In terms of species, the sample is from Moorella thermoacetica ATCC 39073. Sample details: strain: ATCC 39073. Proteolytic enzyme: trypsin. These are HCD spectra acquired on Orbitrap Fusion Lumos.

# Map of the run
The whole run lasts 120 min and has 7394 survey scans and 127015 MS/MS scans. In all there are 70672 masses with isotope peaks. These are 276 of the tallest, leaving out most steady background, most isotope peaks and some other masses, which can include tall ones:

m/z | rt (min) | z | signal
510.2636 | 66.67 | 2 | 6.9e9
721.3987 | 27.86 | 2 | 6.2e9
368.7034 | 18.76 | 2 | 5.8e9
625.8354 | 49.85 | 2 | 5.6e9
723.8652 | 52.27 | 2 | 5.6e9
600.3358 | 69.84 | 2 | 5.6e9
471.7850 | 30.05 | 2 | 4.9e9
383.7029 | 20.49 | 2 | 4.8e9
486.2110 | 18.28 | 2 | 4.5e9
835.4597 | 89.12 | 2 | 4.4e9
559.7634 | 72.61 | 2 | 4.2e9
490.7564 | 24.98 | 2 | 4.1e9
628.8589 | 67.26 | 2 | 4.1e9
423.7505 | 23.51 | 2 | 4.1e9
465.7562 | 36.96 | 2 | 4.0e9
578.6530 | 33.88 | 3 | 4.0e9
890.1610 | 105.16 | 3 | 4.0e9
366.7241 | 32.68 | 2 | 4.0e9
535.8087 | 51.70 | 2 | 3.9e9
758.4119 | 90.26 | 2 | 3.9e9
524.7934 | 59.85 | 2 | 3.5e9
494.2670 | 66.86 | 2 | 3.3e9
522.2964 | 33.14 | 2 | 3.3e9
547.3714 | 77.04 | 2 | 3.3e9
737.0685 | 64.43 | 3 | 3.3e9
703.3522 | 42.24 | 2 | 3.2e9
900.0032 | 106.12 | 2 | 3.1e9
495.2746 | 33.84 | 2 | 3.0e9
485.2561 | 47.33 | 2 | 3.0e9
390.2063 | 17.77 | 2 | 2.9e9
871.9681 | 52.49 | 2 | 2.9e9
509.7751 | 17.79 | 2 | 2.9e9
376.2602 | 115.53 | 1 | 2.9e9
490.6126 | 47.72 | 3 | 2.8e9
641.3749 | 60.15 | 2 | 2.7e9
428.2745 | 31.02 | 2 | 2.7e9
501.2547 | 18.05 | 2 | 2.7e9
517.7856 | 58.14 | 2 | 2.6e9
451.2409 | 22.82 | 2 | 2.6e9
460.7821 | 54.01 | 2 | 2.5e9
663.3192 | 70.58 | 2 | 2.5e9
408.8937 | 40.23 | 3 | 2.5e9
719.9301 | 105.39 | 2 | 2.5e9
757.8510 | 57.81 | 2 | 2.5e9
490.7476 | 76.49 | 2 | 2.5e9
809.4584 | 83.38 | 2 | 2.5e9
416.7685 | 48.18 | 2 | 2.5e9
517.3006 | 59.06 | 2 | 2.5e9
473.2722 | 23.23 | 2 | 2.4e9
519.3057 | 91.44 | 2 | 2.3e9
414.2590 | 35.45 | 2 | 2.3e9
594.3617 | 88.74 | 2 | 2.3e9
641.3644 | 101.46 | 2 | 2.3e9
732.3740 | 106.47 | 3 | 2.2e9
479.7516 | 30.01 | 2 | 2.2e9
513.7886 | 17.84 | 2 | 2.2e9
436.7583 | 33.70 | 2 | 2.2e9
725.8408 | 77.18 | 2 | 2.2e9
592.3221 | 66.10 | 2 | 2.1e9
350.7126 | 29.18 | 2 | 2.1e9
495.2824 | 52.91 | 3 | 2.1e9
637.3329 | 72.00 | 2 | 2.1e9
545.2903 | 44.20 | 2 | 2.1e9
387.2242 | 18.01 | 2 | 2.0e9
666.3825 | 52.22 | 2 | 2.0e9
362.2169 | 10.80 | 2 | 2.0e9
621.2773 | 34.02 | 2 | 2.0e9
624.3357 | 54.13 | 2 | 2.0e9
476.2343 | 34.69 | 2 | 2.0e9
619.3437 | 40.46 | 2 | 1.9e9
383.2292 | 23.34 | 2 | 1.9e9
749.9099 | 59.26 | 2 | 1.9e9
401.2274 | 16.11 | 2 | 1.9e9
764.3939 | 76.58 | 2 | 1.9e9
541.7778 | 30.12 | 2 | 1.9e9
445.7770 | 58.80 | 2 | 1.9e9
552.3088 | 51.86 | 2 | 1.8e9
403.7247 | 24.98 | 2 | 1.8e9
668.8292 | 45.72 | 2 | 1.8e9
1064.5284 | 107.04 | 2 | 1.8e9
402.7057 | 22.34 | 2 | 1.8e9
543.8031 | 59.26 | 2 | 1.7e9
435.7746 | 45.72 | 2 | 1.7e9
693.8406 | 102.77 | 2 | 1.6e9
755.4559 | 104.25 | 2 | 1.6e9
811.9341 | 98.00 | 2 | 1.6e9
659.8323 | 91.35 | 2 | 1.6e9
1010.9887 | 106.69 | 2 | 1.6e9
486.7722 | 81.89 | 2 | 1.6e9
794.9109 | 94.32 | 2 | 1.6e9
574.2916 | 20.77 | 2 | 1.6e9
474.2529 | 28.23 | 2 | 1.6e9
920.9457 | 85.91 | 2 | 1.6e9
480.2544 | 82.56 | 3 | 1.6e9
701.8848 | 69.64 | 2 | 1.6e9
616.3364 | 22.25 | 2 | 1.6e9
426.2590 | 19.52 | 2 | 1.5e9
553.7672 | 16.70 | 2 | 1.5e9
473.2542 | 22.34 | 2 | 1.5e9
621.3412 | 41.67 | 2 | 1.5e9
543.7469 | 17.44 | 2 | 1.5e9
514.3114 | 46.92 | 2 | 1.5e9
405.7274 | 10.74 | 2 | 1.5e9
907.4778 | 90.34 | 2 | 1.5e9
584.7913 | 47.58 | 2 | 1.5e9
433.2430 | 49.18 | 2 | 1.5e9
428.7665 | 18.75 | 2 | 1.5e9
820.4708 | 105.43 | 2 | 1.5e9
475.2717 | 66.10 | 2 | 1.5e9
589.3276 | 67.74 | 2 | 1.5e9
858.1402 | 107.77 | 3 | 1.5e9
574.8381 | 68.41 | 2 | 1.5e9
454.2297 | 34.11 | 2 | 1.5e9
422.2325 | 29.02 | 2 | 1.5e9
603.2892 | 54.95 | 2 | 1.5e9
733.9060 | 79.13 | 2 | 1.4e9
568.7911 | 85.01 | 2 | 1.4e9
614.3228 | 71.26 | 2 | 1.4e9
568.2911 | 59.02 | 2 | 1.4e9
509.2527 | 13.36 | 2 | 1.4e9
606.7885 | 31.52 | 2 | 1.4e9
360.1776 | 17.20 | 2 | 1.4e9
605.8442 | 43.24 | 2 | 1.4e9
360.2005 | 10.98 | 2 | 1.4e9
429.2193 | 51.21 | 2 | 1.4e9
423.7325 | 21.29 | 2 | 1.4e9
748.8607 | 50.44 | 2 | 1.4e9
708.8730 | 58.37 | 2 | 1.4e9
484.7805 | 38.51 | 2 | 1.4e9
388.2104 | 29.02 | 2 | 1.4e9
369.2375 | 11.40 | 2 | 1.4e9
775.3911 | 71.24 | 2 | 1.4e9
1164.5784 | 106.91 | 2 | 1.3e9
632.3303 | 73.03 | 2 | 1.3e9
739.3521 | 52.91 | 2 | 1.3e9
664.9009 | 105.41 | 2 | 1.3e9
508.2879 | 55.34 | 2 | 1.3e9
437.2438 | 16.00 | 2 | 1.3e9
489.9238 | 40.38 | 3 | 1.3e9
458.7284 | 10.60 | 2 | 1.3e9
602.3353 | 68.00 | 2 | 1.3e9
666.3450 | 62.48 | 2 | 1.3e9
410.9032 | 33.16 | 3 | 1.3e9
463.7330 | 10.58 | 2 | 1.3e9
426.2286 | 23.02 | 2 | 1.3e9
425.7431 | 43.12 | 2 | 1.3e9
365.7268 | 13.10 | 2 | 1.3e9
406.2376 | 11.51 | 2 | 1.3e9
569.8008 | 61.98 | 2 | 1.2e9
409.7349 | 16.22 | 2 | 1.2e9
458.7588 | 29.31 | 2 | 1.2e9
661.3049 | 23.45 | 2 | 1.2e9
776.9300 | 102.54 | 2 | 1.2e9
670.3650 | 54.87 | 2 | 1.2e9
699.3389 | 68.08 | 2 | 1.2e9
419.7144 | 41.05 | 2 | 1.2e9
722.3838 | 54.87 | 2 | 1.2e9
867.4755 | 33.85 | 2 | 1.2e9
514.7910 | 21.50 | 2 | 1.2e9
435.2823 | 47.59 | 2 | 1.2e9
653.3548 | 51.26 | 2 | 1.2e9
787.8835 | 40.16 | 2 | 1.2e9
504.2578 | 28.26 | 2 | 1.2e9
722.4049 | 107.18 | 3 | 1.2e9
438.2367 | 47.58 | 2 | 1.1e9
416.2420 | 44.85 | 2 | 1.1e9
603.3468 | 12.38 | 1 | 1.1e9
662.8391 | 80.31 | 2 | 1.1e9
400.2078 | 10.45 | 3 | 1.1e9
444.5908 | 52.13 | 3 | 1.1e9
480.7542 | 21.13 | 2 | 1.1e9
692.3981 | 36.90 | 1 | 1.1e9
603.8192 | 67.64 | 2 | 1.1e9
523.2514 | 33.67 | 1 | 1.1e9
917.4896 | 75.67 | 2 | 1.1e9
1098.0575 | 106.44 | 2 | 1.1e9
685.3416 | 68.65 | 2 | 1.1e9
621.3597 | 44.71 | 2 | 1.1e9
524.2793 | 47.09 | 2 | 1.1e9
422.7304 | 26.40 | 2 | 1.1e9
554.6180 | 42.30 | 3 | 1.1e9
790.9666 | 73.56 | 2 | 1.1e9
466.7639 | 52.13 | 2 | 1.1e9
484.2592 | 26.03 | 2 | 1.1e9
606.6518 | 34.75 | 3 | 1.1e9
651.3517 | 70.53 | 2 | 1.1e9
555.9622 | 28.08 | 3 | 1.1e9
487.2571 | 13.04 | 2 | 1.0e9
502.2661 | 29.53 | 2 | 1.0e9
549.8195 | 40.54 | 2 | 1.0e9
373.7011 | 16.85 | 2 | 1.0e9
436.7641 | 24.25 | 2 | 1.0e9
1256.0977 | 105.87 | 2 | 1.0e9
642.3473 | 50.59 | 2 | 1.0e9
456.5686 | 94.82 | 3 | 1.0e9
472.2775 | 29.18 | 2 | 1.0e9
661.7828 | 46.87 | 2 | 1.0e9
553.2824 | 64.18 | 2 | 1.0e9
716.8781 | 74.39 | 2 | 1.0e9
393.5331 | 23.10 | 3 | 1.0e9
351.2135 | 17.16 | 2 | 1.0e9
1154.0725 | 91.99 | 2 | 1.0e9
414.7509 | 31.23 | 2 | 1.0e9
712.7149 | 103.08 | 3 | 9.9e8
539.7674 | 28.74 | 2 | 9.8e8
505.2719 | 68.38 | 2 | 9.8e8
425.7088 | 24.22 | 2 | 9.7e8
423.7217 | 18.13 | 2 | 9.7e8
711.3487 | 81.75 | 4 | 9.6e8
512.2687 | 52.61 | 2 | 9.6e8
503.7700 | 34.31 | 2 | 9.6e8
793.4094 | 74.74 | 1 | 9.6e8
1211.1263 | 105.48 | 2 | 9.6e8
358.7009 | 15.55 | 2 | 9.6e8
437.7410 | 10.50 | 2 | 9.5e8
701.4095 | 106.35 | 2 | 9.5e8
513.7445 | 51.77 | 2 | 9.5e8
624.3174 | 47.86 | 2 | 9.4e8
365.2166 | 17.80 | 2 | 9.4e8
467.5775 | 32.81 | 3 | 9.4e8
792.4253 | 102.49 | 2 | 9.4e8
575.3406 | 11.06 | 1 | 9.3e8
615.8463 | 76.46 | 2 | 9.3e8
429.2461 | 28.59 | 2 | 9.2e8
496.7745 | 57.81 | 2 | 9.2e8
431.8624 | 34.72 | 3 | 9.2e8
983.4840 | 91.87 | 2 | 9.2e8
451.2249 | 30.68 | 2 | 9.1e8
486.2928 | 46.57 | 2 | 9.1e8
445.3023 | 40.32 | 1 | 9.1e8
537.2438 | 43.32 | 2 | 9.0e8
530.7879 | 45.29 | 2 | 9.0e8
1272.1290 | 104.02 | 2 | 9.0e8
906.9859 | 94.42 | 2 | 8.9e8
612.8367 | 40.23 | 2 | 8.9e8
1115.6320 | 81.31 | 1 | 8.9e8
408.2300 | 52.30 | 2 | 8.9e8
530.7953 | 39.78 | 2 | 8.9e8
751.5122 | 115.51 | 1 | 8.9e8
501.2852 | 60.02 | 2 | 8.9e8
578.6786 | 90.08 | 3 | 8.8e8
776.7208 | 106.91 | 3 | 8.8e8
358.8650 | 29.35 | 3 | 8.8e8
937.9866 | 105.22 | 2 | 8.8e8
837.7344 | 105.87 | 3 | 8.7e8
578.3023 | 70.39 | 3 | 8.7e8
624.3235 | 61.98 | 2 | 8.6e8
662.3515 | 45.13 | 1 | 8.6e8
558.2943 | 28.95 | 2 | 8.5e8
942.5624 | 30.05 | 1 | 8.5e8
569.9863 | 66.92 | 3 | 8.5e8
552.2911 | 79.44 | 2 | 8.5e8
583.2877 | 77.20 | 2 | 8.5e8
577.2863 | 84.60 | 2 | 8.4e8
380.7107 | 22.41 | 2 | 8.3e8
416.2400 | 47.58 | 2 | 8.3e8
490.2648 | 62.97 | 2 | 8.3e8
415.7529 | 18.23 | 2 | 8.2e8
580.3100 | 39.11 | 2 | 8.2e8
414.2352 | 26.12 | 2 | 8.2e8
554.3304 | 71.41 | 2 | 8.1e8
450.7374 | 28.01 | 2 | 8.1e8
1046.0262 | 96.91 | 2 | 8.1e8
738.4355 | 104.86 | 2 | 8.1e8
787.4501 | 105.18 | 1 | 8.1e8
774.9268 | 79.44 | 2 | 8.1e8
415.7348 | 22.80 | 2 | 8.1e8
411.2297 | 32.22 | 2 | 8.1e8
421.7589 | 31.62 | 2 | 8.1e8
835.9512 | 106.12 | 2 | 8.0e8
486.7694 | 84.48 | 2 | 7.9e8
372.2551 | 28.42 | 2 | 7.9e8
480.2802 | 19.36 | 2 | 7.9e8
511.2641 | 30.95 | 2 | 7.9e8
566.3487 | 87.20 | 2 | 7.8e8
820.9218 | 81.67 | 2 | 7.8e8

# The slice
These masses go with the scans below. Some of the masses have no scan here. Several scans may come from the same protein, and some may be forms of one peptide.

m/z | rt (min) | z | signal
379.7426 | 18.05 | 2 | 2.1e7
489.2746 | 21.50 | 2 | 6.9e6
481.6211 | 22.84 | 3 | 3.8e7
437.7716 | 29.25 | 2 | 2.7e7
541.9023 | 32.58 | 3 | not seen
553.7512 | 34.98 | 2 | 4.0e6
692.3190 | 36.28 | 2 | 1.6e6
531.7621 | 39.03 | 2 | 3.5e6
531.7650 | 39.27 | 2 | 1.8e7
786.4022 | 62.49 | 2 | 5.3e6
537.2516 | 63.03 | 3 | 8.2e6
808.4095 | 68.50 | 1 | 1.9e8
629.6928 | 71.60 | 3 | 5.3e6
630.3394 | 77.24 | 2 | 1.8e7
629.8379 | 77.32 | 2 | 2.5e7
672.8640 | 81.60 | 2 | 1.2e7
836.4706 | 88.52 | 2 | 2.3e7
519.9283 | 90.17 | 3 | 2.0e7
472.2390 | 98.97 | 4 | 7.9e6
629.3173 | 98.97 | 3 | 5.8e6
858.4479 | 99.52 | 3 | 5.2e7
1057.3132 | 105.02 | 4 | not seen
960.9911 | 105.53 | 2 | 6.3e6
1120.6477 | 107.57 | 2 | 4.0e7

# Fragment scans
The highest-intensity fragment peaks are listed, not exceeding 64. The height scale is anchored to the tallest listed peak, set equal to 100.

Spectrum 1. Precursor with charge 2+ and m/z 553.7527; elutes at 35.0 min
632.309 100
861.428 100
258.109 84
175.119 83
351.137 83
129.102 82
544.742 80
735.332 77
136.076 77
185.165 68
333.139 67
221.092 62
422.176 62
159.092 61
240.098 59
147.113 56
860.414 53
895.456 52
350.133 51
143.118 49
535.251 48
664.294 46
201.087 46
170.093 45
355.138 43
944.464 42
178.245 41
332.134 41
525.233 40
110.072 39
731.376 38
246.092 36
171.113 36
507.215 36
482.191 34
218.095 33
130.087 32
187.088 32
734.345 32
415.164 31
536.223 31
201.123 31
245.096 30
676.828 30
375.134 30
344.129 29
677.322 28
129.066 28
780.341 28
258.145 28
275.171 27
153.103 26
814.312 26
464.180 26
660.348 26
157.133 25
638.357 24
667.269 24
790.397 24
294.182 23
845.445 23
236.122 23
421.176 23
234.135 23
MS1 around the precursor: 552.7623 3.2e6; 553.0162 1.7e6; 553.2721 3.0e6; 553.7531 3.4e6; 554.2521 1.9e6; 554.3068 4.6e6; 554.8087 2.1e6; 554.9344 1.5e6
Suggested sequence: QGWAEMEQK, 0.99
Matched peaks: 129.102 (y1-H2O), 130.087 (y1-NH3), 147.113 (y1), 159.092 (imm. W), 258.145 (y2-NH3), 275.171 (y2), 355.138 (b3-NH3), 535.251 (y4), 544.742 (p-H2O++), 664.294 (y5), 735.332 (y6), 814.312 (b7-H2O)

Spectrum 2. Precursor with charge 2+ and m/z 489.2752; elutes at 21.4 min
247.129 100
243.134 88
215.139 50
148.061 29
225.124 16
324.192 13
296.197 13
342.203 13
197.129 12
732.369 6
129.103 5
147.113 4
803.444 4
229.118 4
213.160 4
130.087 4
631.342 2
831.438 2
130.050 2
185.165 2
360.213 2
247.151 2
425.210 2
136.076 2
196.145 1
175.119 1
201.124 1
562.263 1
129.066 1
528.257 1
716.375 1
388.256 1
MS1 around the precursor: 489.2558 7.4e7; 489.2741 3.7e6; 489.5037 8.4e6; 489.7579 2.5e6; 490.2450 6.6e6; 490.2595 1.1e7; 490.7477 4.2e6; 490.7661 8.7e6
Suggested sequence: FREELGVK, 0.90
Matched peaks: 129.103 (y1-H2O), 130.087 (y1-NH3), 147.113 (y1), 562.263 (b4), 732.369 (b6), 803.444 (a7), 831.438 (b7)

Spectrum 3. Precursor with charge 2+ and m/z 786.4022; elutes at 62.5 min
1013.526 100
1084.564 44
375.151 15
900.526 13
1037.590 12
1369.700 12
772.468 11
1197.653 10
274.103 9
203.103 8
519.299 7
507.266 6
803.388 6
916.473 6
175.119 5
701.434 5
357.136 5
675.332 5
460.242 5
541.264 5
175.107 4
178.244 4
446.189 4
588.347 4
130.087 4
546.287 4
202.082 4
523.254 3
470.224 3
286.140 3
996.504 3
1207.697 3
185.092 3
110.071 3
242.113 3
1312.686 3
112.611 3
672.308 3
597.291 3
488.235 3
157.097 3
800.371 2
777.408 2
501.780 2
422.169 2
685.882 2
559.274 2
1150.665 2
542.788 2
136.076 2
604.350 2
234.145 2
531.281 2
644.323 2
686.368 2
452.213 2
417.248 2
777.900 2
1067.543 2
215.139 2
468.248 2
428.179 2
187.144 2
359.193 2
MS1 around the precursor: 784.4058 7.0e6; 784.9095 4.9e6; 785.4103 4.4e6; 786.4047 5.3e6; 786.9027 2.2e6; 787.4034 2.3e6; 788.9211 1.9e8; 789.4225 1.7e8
Suggested sequence: TTGDIAPLQEEIER, 0.99
Matched peaks: 175.107 (a2), 175.119 (y1), 185.092 (b2-H2O), 203.103 (b2), 242.113 (b3-H2O), 274.103 (int. TGD), 286.140 (int. GDI), 357.136 (b4-H2O), 375.151 (b4), 417.248 (y3), 460.242 (a5), 468.248 (int. PLQE), 470.224 (b5-H2O), 488.235 (b5), 507.266 (y8++), 531.281 (a6), 541.264 (b6-H2O), 542.788 (y9++), 546.287 (y4), 559.274 (b6), 597.291 (int. PLQEE), 675.332 (y5), 803.388 (y6), 916.473 (y7), 996.504 (y8-NH3), 1013.526 (y8), 1067.543 (y9-NH3), 1084.564 (y9), 1197.653 (y10), 1312.686 (y11), 1369.700 (y12)

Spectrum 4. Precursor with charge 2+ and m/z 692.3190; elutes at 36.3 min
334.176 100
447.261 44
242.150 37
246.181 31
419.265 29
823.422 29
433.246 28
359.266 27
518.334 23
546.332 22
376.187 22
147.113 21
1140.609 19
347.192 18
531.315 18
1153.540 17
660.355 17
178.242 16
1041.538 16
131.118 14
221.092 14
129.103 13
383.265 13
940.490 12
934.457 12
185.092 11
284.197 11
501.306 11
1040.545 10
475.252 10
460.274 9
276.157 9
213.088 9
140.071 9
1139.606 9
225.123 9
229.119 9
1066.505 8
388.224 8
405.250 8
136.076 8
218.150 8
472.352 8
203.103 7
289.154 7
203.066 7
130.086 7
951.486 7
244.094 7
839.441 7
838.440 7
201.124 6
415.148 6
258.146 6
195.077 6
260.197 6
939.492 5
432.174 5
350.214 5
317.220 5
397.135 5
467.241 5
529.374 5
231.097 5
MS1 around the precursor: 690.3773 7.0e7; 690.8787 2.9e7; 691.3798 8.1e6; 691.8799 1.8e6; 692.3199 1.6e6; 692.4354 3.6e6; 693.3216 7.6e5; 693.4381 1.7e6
Suggested sequence: ETSDQYEALAEK, 0.99
Matched peaks: 129.103 (y1-H2O), 130.086 (y1-NH3), 136.076 (imm. Y), 147.113 (y1), 203.103 (a2), 213.088 (b2-H2O), 231.097 (b2), 258.146 (y2-H2O), 276.157 (y2), 347.192 (y3), 415.148 (b4-H2O), 432.174 (int. TSDQ), 460.274 (y4), 467.241 (y8-H2O++), 531.315 (y5), 660.355 (y6), 823.422 (y7), 934.457 (y8-NH3), 951.486 (y8), 1066.505 (y9), 1153.540 (y10)

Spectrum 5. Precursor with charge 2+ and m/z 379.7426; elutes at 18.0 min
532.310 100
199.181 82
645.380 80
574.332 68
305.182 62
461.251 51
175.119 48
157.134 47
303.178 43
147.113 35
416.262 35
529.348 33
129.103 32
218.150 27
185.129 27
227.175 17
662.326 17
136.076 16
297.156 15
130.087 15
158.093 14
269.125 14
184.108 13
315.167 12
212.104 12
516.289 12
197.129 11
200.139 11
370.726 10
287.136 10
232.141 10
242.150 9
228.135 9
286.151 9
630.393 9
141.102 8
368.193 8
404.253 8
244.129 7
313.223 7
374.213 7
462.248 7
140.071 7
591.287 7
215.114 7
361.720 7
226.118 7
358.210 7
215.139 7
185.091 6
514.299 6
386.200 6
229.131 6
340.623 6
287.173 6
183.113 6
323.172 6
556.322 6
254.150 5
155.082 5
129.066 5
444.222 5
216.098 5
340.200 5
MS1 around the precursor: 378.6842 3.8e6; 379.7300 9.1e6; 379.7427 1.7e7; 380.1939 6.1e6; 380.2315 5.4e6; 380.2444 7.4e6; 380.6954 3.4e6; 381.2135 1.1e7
Suggested sequence: ILAGVSAK, 0.95
Matched peaks: 129.103 (y1-H2O), 130.087 (y1-NH3), 147.113 (y1), 199.181 (a2), 200.139 (y2-H2O), 218.150 (y2), 226.118 (int. GVS-H2O), 227.175 (b2), 228.135 (int. AGV), 242.150 (int. LAG), 244.129 (int. GVS), 287.173 (y3-H2O), 305.182 (y3), 315.167 (int. AGVS), 404.253 (y4), 514.299 (y6-H2O), 532.310 (y6)

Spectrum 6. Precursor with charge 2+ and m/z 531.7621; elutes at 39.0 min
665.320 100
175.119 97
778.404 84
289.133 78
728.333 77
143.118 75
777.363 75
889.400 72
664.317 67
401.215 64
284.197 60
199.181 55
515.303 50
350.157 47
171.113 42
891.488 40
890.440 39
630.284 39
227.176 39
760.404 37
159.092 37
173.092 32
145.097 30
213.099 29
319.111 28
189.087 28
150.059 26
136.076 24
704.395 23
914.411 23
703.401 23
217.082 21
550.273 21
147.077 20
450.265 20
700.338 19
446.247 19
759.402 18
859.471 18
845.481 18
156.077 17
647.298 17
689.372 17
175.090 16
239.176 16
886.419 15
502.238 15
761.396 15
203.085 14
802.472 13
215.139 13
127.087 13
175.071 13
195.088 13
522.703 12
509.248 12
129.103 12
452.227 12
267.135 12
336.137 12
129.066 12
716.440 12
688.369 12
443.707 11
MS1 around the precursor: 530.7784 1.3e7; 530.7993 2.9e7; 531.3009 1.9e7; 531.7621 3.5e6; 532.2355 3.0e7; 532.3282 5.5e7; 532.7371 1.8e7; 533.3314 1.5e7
Suggested sequence: TALFNDPER, 0.90
Matched peaks: 145.097 (a2), 173.092 (b2), 175.119 (y1), 401.215 (y3), 630.284 (y5), 890.440 (y7)

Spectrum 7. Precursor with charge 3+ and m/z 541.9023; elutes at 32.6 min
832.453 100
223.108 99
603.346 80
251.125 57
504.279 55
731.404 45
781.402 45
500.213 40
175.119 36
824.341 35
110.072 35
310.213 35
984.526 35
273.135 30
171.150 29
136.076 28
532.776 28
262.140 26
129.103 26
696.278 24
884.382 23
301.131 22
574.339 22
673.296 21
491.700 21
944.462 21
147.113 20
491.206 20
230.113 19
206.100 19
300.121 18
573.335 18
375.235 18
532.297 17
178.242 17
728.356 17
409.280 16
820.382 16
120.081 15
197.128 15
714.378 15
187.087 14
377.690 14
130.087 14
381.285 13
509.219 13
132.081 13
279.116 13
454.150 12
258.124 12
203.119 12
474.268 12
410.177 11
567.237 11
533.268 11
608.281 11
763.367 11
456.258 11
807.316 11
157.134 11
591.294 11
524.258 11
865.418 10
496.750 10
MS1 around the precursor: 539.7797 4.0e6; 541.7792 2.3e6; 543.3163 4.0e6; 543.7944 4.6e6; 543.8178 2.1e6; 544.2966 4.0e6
Suggested sequence: MFMGEYHHTIDDK, 0.99
Matched peaks: 110.072 (imm. H), 120.081 (imm. F), 129.103 (y1-H2O), 130.087 (y1-NH3), 136.076 (imm. Y), 147.113 (y1), 251.125 (a2), 262.140 (y2), 279.116 (b2), 591.294 (y5), 673.296 (y11++), 728.356 (y6), 865.418 (y7)
Probably co-isolated: SYTQVEISR, charge 2, m/z 541.78; its peaks: 175.119 (y1), 375.235 (y3), 504.279 (y4), 603.346 (y5), 731.404 (y6), 832.453 (y7)

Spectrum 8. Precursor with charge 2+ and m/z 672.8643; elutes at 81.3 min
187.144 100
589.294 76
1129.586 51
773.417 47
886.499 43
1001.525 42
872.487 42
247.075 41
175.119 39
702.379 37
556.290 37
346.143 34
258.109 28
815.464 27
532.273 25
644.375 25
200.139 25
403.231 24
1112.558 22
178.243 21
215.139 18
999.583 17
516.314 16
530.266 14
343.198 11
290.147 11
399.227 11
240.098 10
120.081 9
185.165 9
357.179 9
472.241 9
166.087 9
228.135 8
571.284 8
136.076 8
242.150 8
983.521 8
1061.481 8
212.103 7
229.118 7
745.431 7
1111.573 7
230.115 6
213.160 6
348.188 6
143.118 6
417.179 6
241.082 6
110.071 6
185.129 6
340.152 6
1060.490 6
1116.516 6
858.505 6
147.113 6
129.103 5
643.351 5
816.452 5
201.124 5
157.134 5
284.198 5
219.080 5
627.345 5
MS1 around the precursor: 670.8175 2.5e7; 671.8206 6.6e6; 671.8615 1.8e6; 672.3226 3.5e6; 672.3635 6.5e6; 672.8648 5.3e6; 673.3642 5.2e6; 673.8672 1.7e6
Suggested sequence: MDVIALIGPSGSGK, 0.99
Matched peaks: 129.103 (y1-H2O), 147.113 (y1), 219.080 (a2), 247.075 (b2), 284.198 (int. VIA), 346.143 (b3), 348.188 (y4), 399.227 (y9-H2O++), 530.266 (b5), 532.273 (y6), 571.284 (y7-H2O), 589.294 (y7), 643.351 (b6), 702.379 (y8), 815.464 (y9), 886.499 (y10), 999.583 (y11)

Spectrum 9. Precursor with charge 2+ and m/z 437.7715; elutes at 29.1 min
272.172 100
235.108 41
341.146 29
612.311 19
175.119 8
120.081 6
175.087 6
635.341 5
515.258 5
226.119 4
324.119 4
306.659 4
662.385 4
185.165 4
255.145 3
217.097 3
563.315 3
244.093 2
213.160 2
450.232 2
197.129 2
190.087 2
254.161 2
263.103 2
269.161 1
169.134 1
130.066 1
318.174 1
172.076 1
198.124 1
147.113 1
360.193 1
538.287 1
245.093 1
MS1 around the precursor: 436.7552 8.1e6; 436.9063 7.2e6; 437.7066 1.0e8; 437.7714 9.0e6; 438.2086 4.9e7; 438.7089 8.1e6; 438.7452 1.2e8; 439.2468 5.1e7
Suggested sequence: VLVISTSR, 0.90
Matched peaks: 175.119 (y1), 185.165 (a2), 213.160 (b2), 450.232 (y4), 563.315 (y5), 662.385 (y6)

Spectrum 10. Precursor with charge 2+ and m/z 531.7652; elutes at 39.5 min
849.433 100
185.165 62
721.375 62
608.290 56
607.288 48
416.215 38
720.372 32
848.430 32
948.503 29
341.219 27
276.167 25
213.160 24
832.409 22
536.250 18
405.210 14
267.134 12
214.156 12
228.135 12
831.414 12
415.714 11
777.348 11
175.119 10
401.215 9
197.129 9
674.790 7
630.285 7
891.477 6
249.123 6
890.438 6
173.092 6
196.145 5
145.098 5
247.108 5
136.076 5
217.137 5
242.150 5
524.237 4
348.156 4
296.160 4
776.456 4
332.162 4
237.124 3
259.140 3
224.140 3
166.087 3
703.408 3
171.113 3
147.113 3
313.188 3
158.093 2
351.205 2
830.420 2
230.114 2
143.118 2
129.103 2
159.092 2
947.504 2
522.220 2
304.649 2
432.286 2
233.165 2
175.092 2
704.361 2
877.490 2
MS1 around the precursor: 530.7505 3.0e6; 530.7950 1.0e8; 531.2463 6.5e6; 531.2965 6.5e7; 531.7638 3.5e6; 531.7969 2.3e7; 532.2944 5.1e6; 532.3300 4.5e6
The same precursor as scan 6 and at about the same time. Recurring here: that scan's b2, y1, y3, y5 and y7.
Suggested sequence: TALFNDPER, 0.90
Matched peaks: 145.098 (a2), 158.093 (y1-NH3), 173.092 (b2), 175.119 (y1), 401.215 (y3), 630.285 (y5), 777.348 (y6), 890.438 (y7)
Probably co-isolated: IVQIAMETR, charge 2, m/z 530.79; its peaks: 213.160 (b2), 276.167 (y2), 341.219 (b3), 405.210 (y3), 536.250 (y4), 607.288 (y5), 720.372 (y6), 848.430 (y7), 947.504 (y8)

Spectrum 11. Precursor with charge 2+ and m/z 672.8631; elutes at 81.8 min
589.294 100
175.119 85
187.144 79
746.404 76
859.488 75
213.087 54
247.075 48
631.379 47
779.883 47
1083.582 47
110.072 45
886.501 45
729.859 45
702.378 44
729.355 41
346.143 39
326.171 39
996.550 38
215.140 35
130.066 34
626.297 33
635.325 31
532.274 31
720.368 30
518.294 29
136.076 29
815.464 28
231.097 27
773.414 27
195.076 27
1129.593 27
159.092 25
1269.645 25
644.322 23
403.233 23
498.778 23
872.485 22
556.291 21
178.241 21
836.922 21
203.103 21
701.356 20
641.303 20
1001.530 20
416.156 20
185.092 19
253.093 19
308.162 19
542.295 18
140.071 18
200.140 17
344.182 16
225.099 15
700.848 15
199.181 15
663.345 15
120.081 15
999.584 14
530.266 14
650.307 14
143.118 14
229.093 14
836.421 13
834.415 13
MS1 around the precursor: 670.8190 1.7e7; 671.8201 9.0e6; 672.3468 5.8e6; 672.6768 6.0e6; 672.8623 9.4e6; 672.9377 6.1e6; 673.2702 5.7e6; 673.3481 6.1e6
Same precursor as scan 8. Shared peaks include scan 8's b3, b5, y6, y7, y8, y9, y10 and y11.
Suggested sequence: MDVIALIGPSGSGK, 0.99
Matched peaks: 247.075 (b2), 346.143 (b3), 530.266 (b5), 532.274 (y6), 589.294 (y7), 702.378 (y8), 815.464 (y9), 886.501 (y10), 999.584 (y11)
Probably co-isolated: ETILTGMGESHLDITLER, charge 3, m/z 672.34; its peaks: 175.119 (y1), 231.097 (b2), 344.182 (b3), 518.294 (y4), 631.379 (y5), 746.404 (y6), 859.488 (y7), 996.550 (y8), 1083.582 (y9), 1269.645 (y11)

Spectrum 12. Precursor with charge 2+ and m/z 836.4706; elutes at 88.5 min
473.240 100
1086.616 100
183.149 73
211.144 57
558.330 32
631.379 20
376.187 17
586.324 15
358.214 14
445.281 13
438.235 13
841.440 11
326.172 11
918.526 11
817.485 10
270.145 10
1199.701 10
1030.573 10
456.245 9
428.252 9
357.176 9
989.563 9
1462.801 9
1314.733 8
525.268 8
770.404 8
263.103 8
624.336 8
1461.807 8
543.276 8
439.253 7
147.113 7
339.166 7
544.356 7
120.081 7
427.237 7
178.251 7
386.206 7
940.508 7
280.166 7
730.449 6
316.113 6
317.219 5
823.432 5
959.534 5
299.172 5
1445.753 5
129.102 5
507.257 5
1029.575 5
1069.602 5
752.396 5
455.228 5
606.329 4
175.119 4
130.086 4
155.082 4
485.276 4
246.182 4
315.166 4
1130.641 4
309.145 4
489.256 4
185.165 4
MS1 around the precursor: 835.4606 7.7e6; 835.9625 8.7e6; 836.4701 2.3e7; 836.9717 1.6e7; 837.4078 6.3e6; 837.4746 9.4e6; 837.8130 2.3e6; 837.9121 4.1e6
Suggested sequence: PLFDLPATSVSVQAVK, 0.99
Matched peaks: 120.081 (imm. F), 129.102 (y1-H2O), 130.086 (y1-NH3), 147.113 (y1), 183.149 (a2), 211.144 (b2), 246.182 (y2), 263.103 (int. FD), 270.145 (int. PAT), 299.172 (int. VQA), 315.166 (int. SVQ), 317.219 (y3), 326.172 (int. DLP), 357.176 (int. PATS), 358.214 (b3), 376.187 (int. LFD), 386.206 (int. SVQA), 428.252 (y4-NH3), 445.281 (y4), 455.228 (b4-H2O), 456.245 (int. PATSV), 473.240 (b4), 543.276 (int. PATSVS), 558.330 (a5), 586.324 (b5), 631.379 (y6), 730.449 (y7), 817.485 (y8), 918.526 (y9), 989.563 (y10), 1086.616 (y11), 1199.701 (y12), 1314.733 (y13), 1461.807 (y14), 1462.801 (y14 isotope)

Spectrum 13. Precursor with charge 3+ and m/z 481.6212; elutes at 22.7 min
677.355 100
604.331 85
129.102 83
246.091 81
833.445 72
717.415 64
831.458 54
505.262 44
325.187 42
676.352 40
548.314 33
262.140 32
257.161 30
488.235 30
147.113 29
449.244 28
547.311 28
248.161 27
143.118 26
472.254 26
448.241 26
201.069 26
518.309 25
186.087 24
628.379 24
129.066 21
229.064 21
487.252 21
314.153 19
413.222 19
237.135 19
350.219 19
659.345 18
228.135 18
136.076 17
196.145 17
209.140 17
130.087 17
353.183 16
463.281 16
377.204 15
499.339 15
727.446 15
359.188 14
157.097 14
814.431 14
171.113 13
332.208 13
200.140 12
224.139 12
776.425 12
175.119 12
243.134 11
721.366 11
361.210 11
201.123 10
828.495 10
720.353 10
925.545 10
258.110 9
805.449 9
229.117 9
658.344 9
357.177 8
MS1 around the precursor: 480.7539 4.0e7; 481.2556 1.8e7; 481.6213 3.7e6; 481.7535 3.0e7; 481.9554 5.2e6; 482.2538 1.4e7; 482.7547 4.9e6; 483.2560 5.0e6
Suggested sequence: HVIPAPTVEVKPR, 0.90
Matched peaks: 175.119 (y1), 209.140 (a2), 224.139 (b4++), 237.135 (b2), 332.208 (b3-H2O), 350.219 (b3), 463.281 (y8++), 499.339 (y4), 518.309 (b5), 628.379 (y5), 727.446 (y6), 828.495 (y7), 925.545 (y8)
Probably co-isolated: GAGVEVSVDK, charge 2, m/z 480.75; its peaks: 129.066 (b2), 147.113 (y1), 186.087 (b3), 262.140 (y2), 361.210 (y3), 448.241 (y4), 547.311 (y5), 676.352 (y6)

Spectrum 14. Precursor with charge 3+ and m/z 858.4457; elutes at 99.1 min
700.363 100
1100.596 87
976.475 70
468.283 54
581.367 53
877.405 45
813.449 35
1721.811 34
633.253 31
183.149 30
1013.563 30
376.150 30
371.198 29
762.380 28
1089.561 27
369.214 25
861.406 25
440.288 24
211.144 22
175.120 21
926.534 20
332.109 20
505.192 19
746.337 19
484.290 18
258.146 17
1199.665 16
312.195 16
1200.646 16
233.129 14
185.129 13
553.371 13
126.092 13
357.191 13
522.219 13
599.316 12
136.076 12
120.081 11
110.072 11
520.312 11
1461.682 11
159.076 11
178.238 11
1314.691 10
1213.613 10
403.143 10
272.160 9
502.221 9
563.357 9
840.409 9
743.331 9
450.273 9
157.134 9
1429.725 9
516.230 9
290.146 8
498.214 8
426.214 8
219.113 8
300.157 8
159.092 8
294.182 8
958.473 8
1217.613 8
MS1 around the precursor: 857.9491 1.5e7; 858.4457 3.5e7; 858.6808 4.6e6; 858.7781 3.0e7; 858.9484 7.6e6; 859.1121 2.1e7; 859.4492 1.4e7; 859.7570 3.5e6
Suggested sequence: TGIPLTGVIPYDEQIVDYDIHSK, 0.99
Matched peaks: 110.072 (imm. H), 136.076 (imm. Y), 159.076 (b2), 258.146 (int. TGV), 272.160 (b3), 294.182 (int. PLT-H2O), 300.157 (y5++), 312.195 (int. PLT), 369.214 (b4), 376.150 (int. PYD), 468.283 (int. PLTGV), 484.290 (y4), 505.192 (int. PYDE), 581.367 (int. PLTGVI), 599.316 (y5), 633.253 (int. PYDEQ), 746.337 (int. PYDEQI), 762.380 (y6), 861.406 (y14++), 877.405 (y7), 958.473 (y8-H2O), 976.475 (y8), 1089.561 (y9), 1217.613 (y10), 1461.682 (y12), 1721.811 (y14)

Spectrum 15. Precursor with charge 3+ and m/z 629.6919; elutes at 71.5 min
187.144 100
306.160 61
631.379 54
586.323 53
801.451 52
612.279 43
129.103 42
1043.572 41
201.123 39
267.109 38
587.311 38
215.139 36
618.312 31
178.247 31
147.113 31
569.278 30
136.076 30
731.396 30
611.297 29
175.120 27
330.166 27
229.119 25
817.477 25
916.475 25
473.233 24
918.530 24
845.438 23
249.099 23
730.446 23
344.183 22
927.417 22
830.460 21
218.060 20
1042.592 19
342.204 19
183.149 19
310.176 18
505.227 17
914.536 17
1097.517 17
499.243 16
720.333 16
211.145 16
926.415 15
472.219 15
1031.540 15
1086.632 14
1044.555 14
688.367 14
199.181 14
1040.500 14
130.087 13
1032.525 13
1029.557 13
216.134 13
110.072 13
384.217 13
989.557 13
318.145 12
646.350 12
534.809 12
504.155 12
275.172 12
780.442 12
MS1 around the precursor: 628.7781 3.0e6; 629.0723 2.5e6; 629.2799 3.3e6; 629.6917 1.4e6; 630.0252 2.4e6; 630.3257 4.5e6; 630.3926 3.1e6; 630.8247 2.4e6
Relative to scan 12, this peptide measures about 215.13 Da heavier. The peaks in common include that scan's y1, y6, y7, y8, y9, y10 and y11. Shifted by that mass: that scan's b4 to 688.367 (b6 here), b5 to 801.451 (b7 here).
Suggested sequence: SKPLFDLPATSVSVQAVK, 0.99
Matched peaks: 129.103 (y1-H2O), 130.087 (y1-NH3), 147.113 (y1), 216.134 (b2), 534.809 (y11-H2O++), 631.379 (y6), 688.367 (b6), 730.446 (y7), 731.396 (y14++), 801.451 (b7), 817.477 (y8), 918.530 (y9), 989.557 (y10), 1086.632 (y11)

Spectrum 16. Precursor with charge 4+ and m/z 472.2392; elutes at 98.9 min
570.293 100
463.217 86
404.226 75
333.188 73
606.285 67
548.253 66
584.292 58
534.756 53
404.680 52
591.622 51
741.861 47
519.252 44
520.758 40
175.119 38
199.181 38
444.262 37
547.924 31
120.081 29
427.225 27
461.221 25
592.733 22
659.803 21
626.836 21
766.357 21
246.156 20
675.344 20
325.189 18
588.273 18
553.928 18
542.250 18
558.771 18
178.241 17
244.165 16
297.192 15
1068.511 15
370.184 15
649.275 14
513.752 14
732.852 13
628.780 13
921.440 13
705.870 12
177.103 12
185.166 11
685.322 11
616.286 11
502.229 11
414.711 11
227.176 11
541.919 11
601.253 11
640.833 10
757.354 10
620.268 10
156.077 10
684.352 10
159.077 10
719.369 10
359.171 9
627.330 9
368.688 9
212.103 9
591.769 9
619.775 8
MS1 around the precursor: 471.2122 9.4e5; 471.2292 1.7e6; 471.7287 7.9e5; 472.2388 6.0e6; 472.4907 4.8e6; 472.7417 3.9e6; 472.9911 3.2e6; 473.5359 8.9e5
Suggested sequence: IIQNVSDLFVISDASAR + a calcium ion in place of two protons (+37.947 Da) (site open), 0.90
Matched peaks: 120.081 (imm. F), 175.119 (y1), 199.181 (a2), 227.176 (b2), 246.156 (y2), 333.188 (y3), 404.226 (y4), 502.229 (y5-NH3), 519.252 (y5), 588.273 (y6-H2O), 606.285 (y6), 616.286 (y11++), 659.803 (y12++), 719.369 (y7), 757.354 (y14-H2O++), 766.357 (y14++), 921.440 (b8), 1068.511 (b9)

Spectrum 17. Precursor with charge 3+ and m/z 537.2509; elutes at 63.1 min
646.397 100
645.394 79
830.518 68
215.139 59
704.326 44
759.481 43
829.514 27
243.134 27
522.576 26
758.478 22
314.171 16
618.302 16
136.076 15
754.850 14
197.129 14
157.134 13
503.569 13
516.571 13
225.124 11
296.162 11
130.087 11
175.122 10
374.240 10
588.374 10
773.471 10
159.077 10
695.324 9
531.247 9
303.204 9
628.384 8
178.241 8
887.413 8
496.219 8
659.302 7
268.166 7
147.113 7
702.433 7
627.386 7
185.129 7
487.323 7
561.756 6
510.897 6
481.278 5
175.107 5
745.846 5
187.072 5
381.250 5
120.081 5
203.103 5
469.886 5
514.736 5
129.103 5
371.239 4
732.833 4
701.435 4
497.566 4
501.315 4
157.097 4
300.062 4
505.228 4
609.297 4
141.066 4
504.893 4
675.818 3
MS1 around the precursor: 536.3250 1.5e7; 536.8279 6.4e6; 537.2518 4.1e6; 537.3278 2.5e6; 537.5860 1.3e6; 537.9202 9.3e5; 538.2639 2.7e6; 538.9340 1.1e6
Suggested sequence: no reliable match

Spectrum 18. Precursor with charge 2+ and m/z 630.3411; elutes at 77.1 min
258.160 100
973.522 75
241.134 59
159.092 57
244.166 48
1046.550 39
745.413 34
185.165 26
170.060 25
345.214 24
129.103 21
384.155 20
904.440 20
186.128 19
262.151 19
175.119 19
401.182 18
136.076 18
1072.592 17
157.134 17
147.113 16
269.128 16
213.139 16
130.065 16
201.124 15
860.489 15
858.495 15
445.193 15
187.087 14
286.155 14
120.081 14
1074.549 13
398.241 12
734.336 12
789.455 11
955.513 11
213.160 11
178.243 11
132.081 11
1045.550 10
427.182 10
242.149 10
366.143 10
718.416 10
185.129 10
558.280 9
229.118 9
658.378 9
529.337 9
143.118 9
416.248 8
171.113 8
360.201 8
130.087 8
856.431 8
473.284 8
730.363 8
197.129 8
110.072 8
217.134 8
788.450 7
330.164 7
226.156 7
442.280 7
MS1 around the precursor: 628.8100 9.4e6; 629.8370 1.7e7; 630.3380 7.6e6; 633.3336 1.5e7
Suggested sequence: WVDISEIATPK isolated at M+1, 0.99
Matched peaks: 129.103 (y1-H2O), 130.087 (y1-NH3), 147.113 (y1), 157.134 (int. IA-CO), 159.092 (imm. W), 185.129 (int. IA), 201.124 (int. IS), 226.156 (y2-H2O), 229.118 (int. DI), 244.166 (y2), 258.160 (a2), 286.155 (b2), 330.164 (int. ISE), 345.214 (y3), 398.241 (y4-H2O), 401.182 (b3), 416.248 (y4), 445.193 (int. DISE), 529.337 (y5), 658.378 (y6), 745.413 (y7), 858.495 (y8), 955.513 (y9-H2O), 973.522 (y9), 1072.592 (y10)

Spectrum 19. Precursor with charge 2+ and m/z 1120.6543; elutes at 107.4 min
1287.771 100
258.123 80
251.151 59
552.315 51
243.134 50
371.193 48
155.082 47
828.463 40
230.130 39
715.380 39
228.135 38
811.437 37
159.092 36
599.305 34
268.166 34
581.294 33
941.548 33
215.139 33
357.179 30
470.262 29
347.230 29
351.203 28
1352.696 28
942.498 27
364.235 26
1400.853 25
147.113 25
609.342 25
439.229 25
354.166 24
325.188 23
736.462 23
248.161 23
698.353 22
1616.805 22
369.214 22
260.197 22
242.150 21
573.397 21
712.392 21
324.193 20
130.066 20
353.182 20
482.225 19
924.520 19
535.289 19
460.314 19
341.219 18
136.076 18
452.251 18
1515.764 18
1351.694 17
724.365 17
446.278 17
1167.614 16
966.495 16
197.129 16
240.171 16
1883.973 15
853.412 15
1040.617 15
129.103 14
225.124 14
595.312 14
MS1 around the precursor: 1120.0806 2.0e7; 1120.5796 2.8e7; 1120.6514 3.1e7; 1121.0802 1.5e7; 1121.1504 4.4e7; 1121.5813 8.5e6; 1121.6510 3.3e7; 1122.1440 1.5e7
Suggested sequence: ELVQELQLPINNLYLIVTK, 0.90 / ELQVELQLPINNLYLIVTK, 0.05
The order of two neighbouring residues is in doubt.
Matched peaks (top candidate): 129.103 (y1-H2O), 136.076 (imm. Y), 147.113 (y1), 215.139 (a2), 225.124 (b2-H2O), 243.134 (b2), 248.161 (y2), 324.193 (b3-H2O), 325.188 (int. PIN), 341.219 (int. LVQ), 347.230 (y3), 353.182 (int. QEL-H2O), 357.179 (int. VQE), 371.193 (int. QEL), 439.229 (int. PINN), 452.251 (b4-H2O), 460.314 (y4), 470.262 (b4), 552.315 (int. PINNL), 573.397 (y5), 581.294 (b5-H2O), 599.305 (b5), 712.392 (b6), 715.380 (int. PINNLY), 736.462 (y6), 941.548 (y16-NH3++), 1287.771 (y11), 1400.853 (y12)
Probably co-isolated: WAVPGITYGQSIIEDYWLK, charge 2, m/z 1120.08; its peaks: 258.123 (b2), 260.197 (y2), 446.278 (y3), 609.342 (y4), 724.365 (y5), 853.412 (y6), 966.495 (y7), 1351.694 (y11)

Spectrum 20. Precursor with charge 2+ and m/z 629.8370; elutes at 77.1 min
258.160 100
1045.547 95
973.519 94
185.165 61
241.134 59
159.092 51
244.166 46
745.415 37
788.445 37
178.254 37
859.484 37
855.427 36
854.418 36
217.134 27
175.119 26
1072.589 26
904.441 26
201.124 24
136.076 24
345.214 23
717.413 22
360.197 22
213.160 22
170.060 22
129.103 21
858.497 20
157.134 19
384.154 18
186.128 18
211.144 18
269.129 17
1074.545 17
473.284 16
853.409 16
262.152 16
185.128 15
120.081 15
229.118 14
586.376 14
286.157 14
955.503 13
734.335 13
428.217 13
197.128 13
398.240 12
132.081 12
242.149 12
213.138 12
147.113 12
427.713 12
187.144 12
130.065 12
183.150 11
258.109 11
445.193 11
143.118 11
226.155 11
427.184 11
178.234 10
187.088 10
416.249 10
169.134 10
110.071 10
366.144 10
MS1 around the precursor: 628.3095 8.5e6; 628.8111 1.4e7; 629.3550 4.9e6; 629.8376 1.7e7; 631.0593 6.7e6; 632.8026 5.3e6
Suggested sequence: WVDISEIATPK, 0.99
Matched peaks: 129.103 (y1-H2O), 147.113 (y1), 159.092 (imm. W), 226.155 (y2-H2O), 244.166 (y2), 258.160 (a2), 286.157 (b2), 345.214 (y3), 398.240 (y4-H2O), 416.249 (y4), 445.193 (int. DISE), 745.415 (y7), 858.497 (y8), 955.503 (y9-H2O), 973.519 (y9), 1072.589 (y10)
Probably co-isolated: LVGEAAMLLGAGR, charge 2, m/z 629.35; its peaks: 175.119 (y1), 213.160 (b2), 360.197 (y4), 473.284 (y5), 717.413 (y7), 788.445 (y8), 859.484 (y9), 1045.547 (y11)

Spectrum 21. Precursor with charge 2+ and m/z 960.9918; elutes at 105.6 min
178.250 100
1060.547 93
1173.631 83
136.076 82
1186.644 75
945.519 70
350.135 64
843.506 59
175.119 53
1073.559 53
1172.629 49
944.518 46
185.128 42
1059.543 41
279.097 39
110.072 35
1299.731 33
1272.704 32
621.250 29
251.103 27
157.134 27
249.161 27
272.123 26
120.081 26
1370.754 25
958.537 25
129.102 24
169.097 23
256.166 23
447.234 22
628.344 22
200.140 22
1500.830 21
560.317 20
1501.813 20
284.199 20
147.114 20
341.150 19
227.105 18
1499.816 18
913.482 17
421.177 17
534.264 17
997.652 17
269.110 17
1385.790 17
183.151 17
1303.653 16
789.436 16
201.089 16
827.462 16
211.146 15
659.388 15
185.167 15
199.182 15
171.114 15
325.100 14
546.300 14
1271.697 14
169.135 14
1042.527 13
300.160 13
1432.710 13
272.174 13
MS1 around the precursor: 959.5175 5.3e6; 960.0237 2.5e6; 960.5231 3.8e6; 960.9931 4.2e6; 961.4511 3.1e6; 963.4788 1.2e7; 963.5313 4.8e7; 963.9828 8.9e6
Suggested sequence: DYAAEAIIDDGLLIQGSR isolated at M+1, 0.99
Matched peaks: 136.076 (imm. Y), 175.119 (y1), 251.103 (a2), 272.123 (int. AAE), 279.097 (b2), 284.199 (int. GLL), 350.135 (b3), 421.177 (b4), 447.234 (y4), 560.317 (y5), 621.250 (b6), 843.506 (y8), 958.537 (y9), 1073.559 (y10), 1186.644 (y11), 1299.731 (y12), 1370.754 (y13), 1499.816 (y14), 1500.830 (y14 isotope)

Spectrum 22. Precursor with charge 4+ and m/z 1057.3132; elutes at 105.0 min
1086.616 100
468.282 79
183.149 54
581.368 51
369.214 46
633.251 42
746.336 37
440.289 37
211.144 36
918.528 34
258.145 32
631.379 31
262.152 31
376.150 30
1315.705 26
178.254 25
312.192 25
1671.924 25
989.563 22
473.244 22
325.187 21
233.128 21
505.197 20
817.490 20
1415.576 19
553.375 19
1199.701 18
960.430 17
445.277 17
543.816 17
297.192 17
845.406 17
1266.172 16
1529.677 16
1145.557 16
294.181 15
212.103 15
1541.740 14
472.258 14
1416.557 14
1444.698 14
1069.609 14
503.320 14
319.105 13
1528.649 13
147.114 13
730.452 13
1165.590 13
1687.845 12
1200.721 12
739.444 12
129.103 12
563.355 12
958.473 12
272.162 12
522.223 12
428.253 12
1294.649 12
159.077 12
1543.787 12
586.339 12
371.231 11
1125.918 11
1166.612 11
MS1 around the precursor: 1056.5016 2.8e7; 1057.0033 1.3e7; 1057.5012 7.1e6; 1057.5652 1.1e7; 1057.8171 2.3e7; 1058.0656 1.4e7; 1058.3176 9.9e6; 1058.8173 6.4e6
Compared with scan 14, this peptide measures about 1652.91 Da heavier. Recurring here: scan 14's b2, b3 and b4. Shifted by that mass, divided by the ion's charge: that scan's y14++ to 1687.845 (y30++ here).
Suggested sequence: TGIPLTGVIPYDEQIVDYDIHSKPLFDLPATSVSVQAVK, 0.90
Matched peaks: 129.103 (y1-H2O), 147.114 (y1), 159.077 (b2), 258.145 (int. TGV), 272.162 (b3), 294.181 (int. PLT-H2O), 312.192 (int. PLT), 369.214 (b4), 371.231 (int. LTGV), 376.150 (int. PYD), 428.253 (y4-NH3), 445.277 (y4), 468.282 (int. PLTGV), 473.244 (int. PLFD), 505.197 (int. PYDE), 543.816 (y11++), 581.368 (int. PLTGVI), 631.379 (y6), 633.251 (int. PYDEQ), 730.452 (y7), 739.444 (b8), 746.336 (int. PYDEQI), 817.490 (y8), 918.528 (y9), 989.563 (y10), 1086.616 (y11), 1199.701 (y12), 1671.924 (y16), 1687.845 (y30++)

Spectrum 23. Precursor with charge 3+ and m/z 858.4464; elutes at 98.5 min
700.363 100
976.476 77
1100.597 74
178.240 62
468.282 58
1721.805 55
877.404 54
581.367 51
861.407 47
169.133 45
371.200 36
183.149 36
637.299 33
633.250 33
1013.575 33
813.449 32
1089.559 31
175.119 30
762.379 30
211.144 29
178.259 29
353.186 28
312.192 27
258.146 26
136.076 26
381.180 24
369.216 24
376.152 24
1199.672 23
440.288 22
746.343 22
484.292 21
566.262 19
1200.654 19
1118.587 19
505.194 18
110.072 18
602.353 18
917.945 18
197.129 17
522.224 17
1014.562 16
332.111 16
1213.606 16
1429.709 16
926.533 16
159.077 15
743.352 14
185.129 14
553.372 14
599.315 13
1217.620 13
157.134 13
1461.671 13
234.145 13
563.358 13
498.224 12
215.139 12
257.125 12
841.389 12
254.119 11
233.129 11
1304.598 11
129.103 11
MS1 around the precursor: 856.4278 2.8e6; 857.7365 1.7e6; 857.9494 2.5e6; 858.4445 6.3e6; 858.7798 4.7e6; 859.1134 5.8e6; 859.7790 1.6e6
The same precursor as scan 14. The peaks in common include that scan's y5, y6, y7, y8, y9, y10, y14 and y14++.
Suggested sequence: TGIPLTGVIPYDEQIVDYDIHSK, 0.99
Matched peaks: 110.072 (imm. H), 129.103 (y1-H2O), 136.076 (imm. Y), 159.077 (b2), 234.145 (y2), 258.146 (int. TGV), 312.192 (int. PLT), 369.216 (b4), 371.200 (y3), 376.152 (int. PYD), 468.282 (int. PLTGV), 484.292 (y4), 505.194 (int. PYDE), 581.367 (int. PLTGVI), 599.315 (y5), 633.250 (int. PYDEQ), 762.379 (y6), 861.407 (y14++), 877.404 (y7), 917.945 (y15++), 976.476 (y8), 1089.559 (y9), 1217.620 (y10), 1721.805 (y14)

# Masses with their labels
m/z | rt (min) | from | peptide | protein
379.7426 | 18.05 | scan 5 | ILAGVSAK | Asp23/Gls24 family envelope stress response protein (Q2RJ89)
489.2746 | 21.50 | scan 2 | FREELGVK | mraZ
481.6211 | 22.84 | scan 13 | HVIPAPTVEVKPR | Asp23/Gls24 family envelope stress response protein (Q2RJ89)
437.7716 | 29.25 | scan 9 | VLVISTSR | Asp23/Gls24 family envelope stress response protein (Q2RJ89)
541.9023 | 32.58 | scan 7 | MFMGEYHHTIDDK | mraZ
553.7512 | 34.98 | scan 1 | QGWAEMEQK | mraZ
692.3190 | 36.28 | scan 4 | ETSDQYEALAEK | mraZ
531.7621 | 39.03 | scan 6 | TALFNDPER | Asp23/Gls24 family envelope stress response protein (Q2RJ89)
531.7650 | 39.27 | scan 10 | TALFNDPER | Asp23/Gls24 family envelope stress response protein (Q2RJ89)
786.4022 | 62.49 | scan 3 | TTGDIAPLQEEIER | Cobyrinic acid a,c-diamide synthase (Q2RJ76)
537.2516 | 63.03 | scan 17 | no label | -
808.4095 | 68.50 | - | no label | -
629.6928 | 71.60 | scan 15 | SKPLFDLPATSVSVQAVK | Cobyrinic acid a,c-diamide synthase (Q2RJ76)
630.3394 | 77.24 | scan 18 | WVDISEIATPK isolated at M+1 | Asp23/Gls24 family envelope stress response protein (Q2RJ89)
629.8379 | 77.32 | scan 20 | WVDISEIATPK | Asp23/Gls24 family envelope stress response protein (Q2RJ89)
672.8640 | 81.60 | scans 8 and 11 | MDVIALIGPSGSGK | Asp23/Gls24 family envelope stress response protein (Q2RJ89)
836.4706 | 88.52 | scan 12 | PLFDLPATSVSVQAVK | Cobyrinic acid a,c-diamide synthase (Q2RJ76)
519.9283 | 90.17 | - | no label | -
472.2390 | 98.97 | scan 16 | IIQNVSDLFVISDASAR, carrying a calcium ion in place of two protons (+37.947 Da) at an undetermined site | Cobyrinic acid a,c-diamide synthase (Q2RJ76)
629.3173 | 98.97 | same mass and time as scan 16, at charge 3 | IIQNVSDLFVISDASAR, carrying a calcium ion in place of two protons (+37.947 Da) at an undetermined site | Cobyrinic acid a,c-diamide synthase (Q2RJ76)
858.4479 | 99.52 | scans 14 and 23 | TGIPLTGVIPYDEQIVDYDIHSK | Cobyrinic acid a,c-diamide synthase (Q2RJ76)
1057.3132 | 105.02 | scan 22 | TGIPLTGVIPYDEQIVDYDIHSKPLFDLPATSVSVQAVK | Cobyrinic acid a,c-diamide synthase (Q2RJ76)
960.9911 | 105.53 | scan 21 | DYAAEAIIDDGLLIQGSR isolated at M+1 | Asp23/Gls24 family envelope stress response protein (Q2RJ89)
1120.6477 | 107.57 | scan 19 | ELVQELQLPINNLYLIVTK | Cobyrinic acid a,c-diamide synthase (Q2RJ76)

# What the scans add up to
- Scans 1, 2, 4 and 7: 4 peptides of Transcriptional regulator MraZ (mraZ, Q2RK88). These scans cover residues 1-13, 22-29, 46-54 and 126-137 of its 143 residues.
- Scans 3, 12, 14, 15, 16, 19, 22 and 23: 7 peptides of Cobyrinic acid a,c-diamide synthase (Moth_1199, Q2RJ76). These scans cover residues 144-160 and 170-241 of its 249 residues.
- Scans 5, 6, 8, 9, 10, 11, 13, 18, 20 and 21: 7 peptides of Asp23/Gls24 family envelope stress response protein (Moth_1186, Q2RJ89). These scans cover residues 1-14, 24-49, 60-68, 84-91, 109-119 and 134-146 of its 277 residues.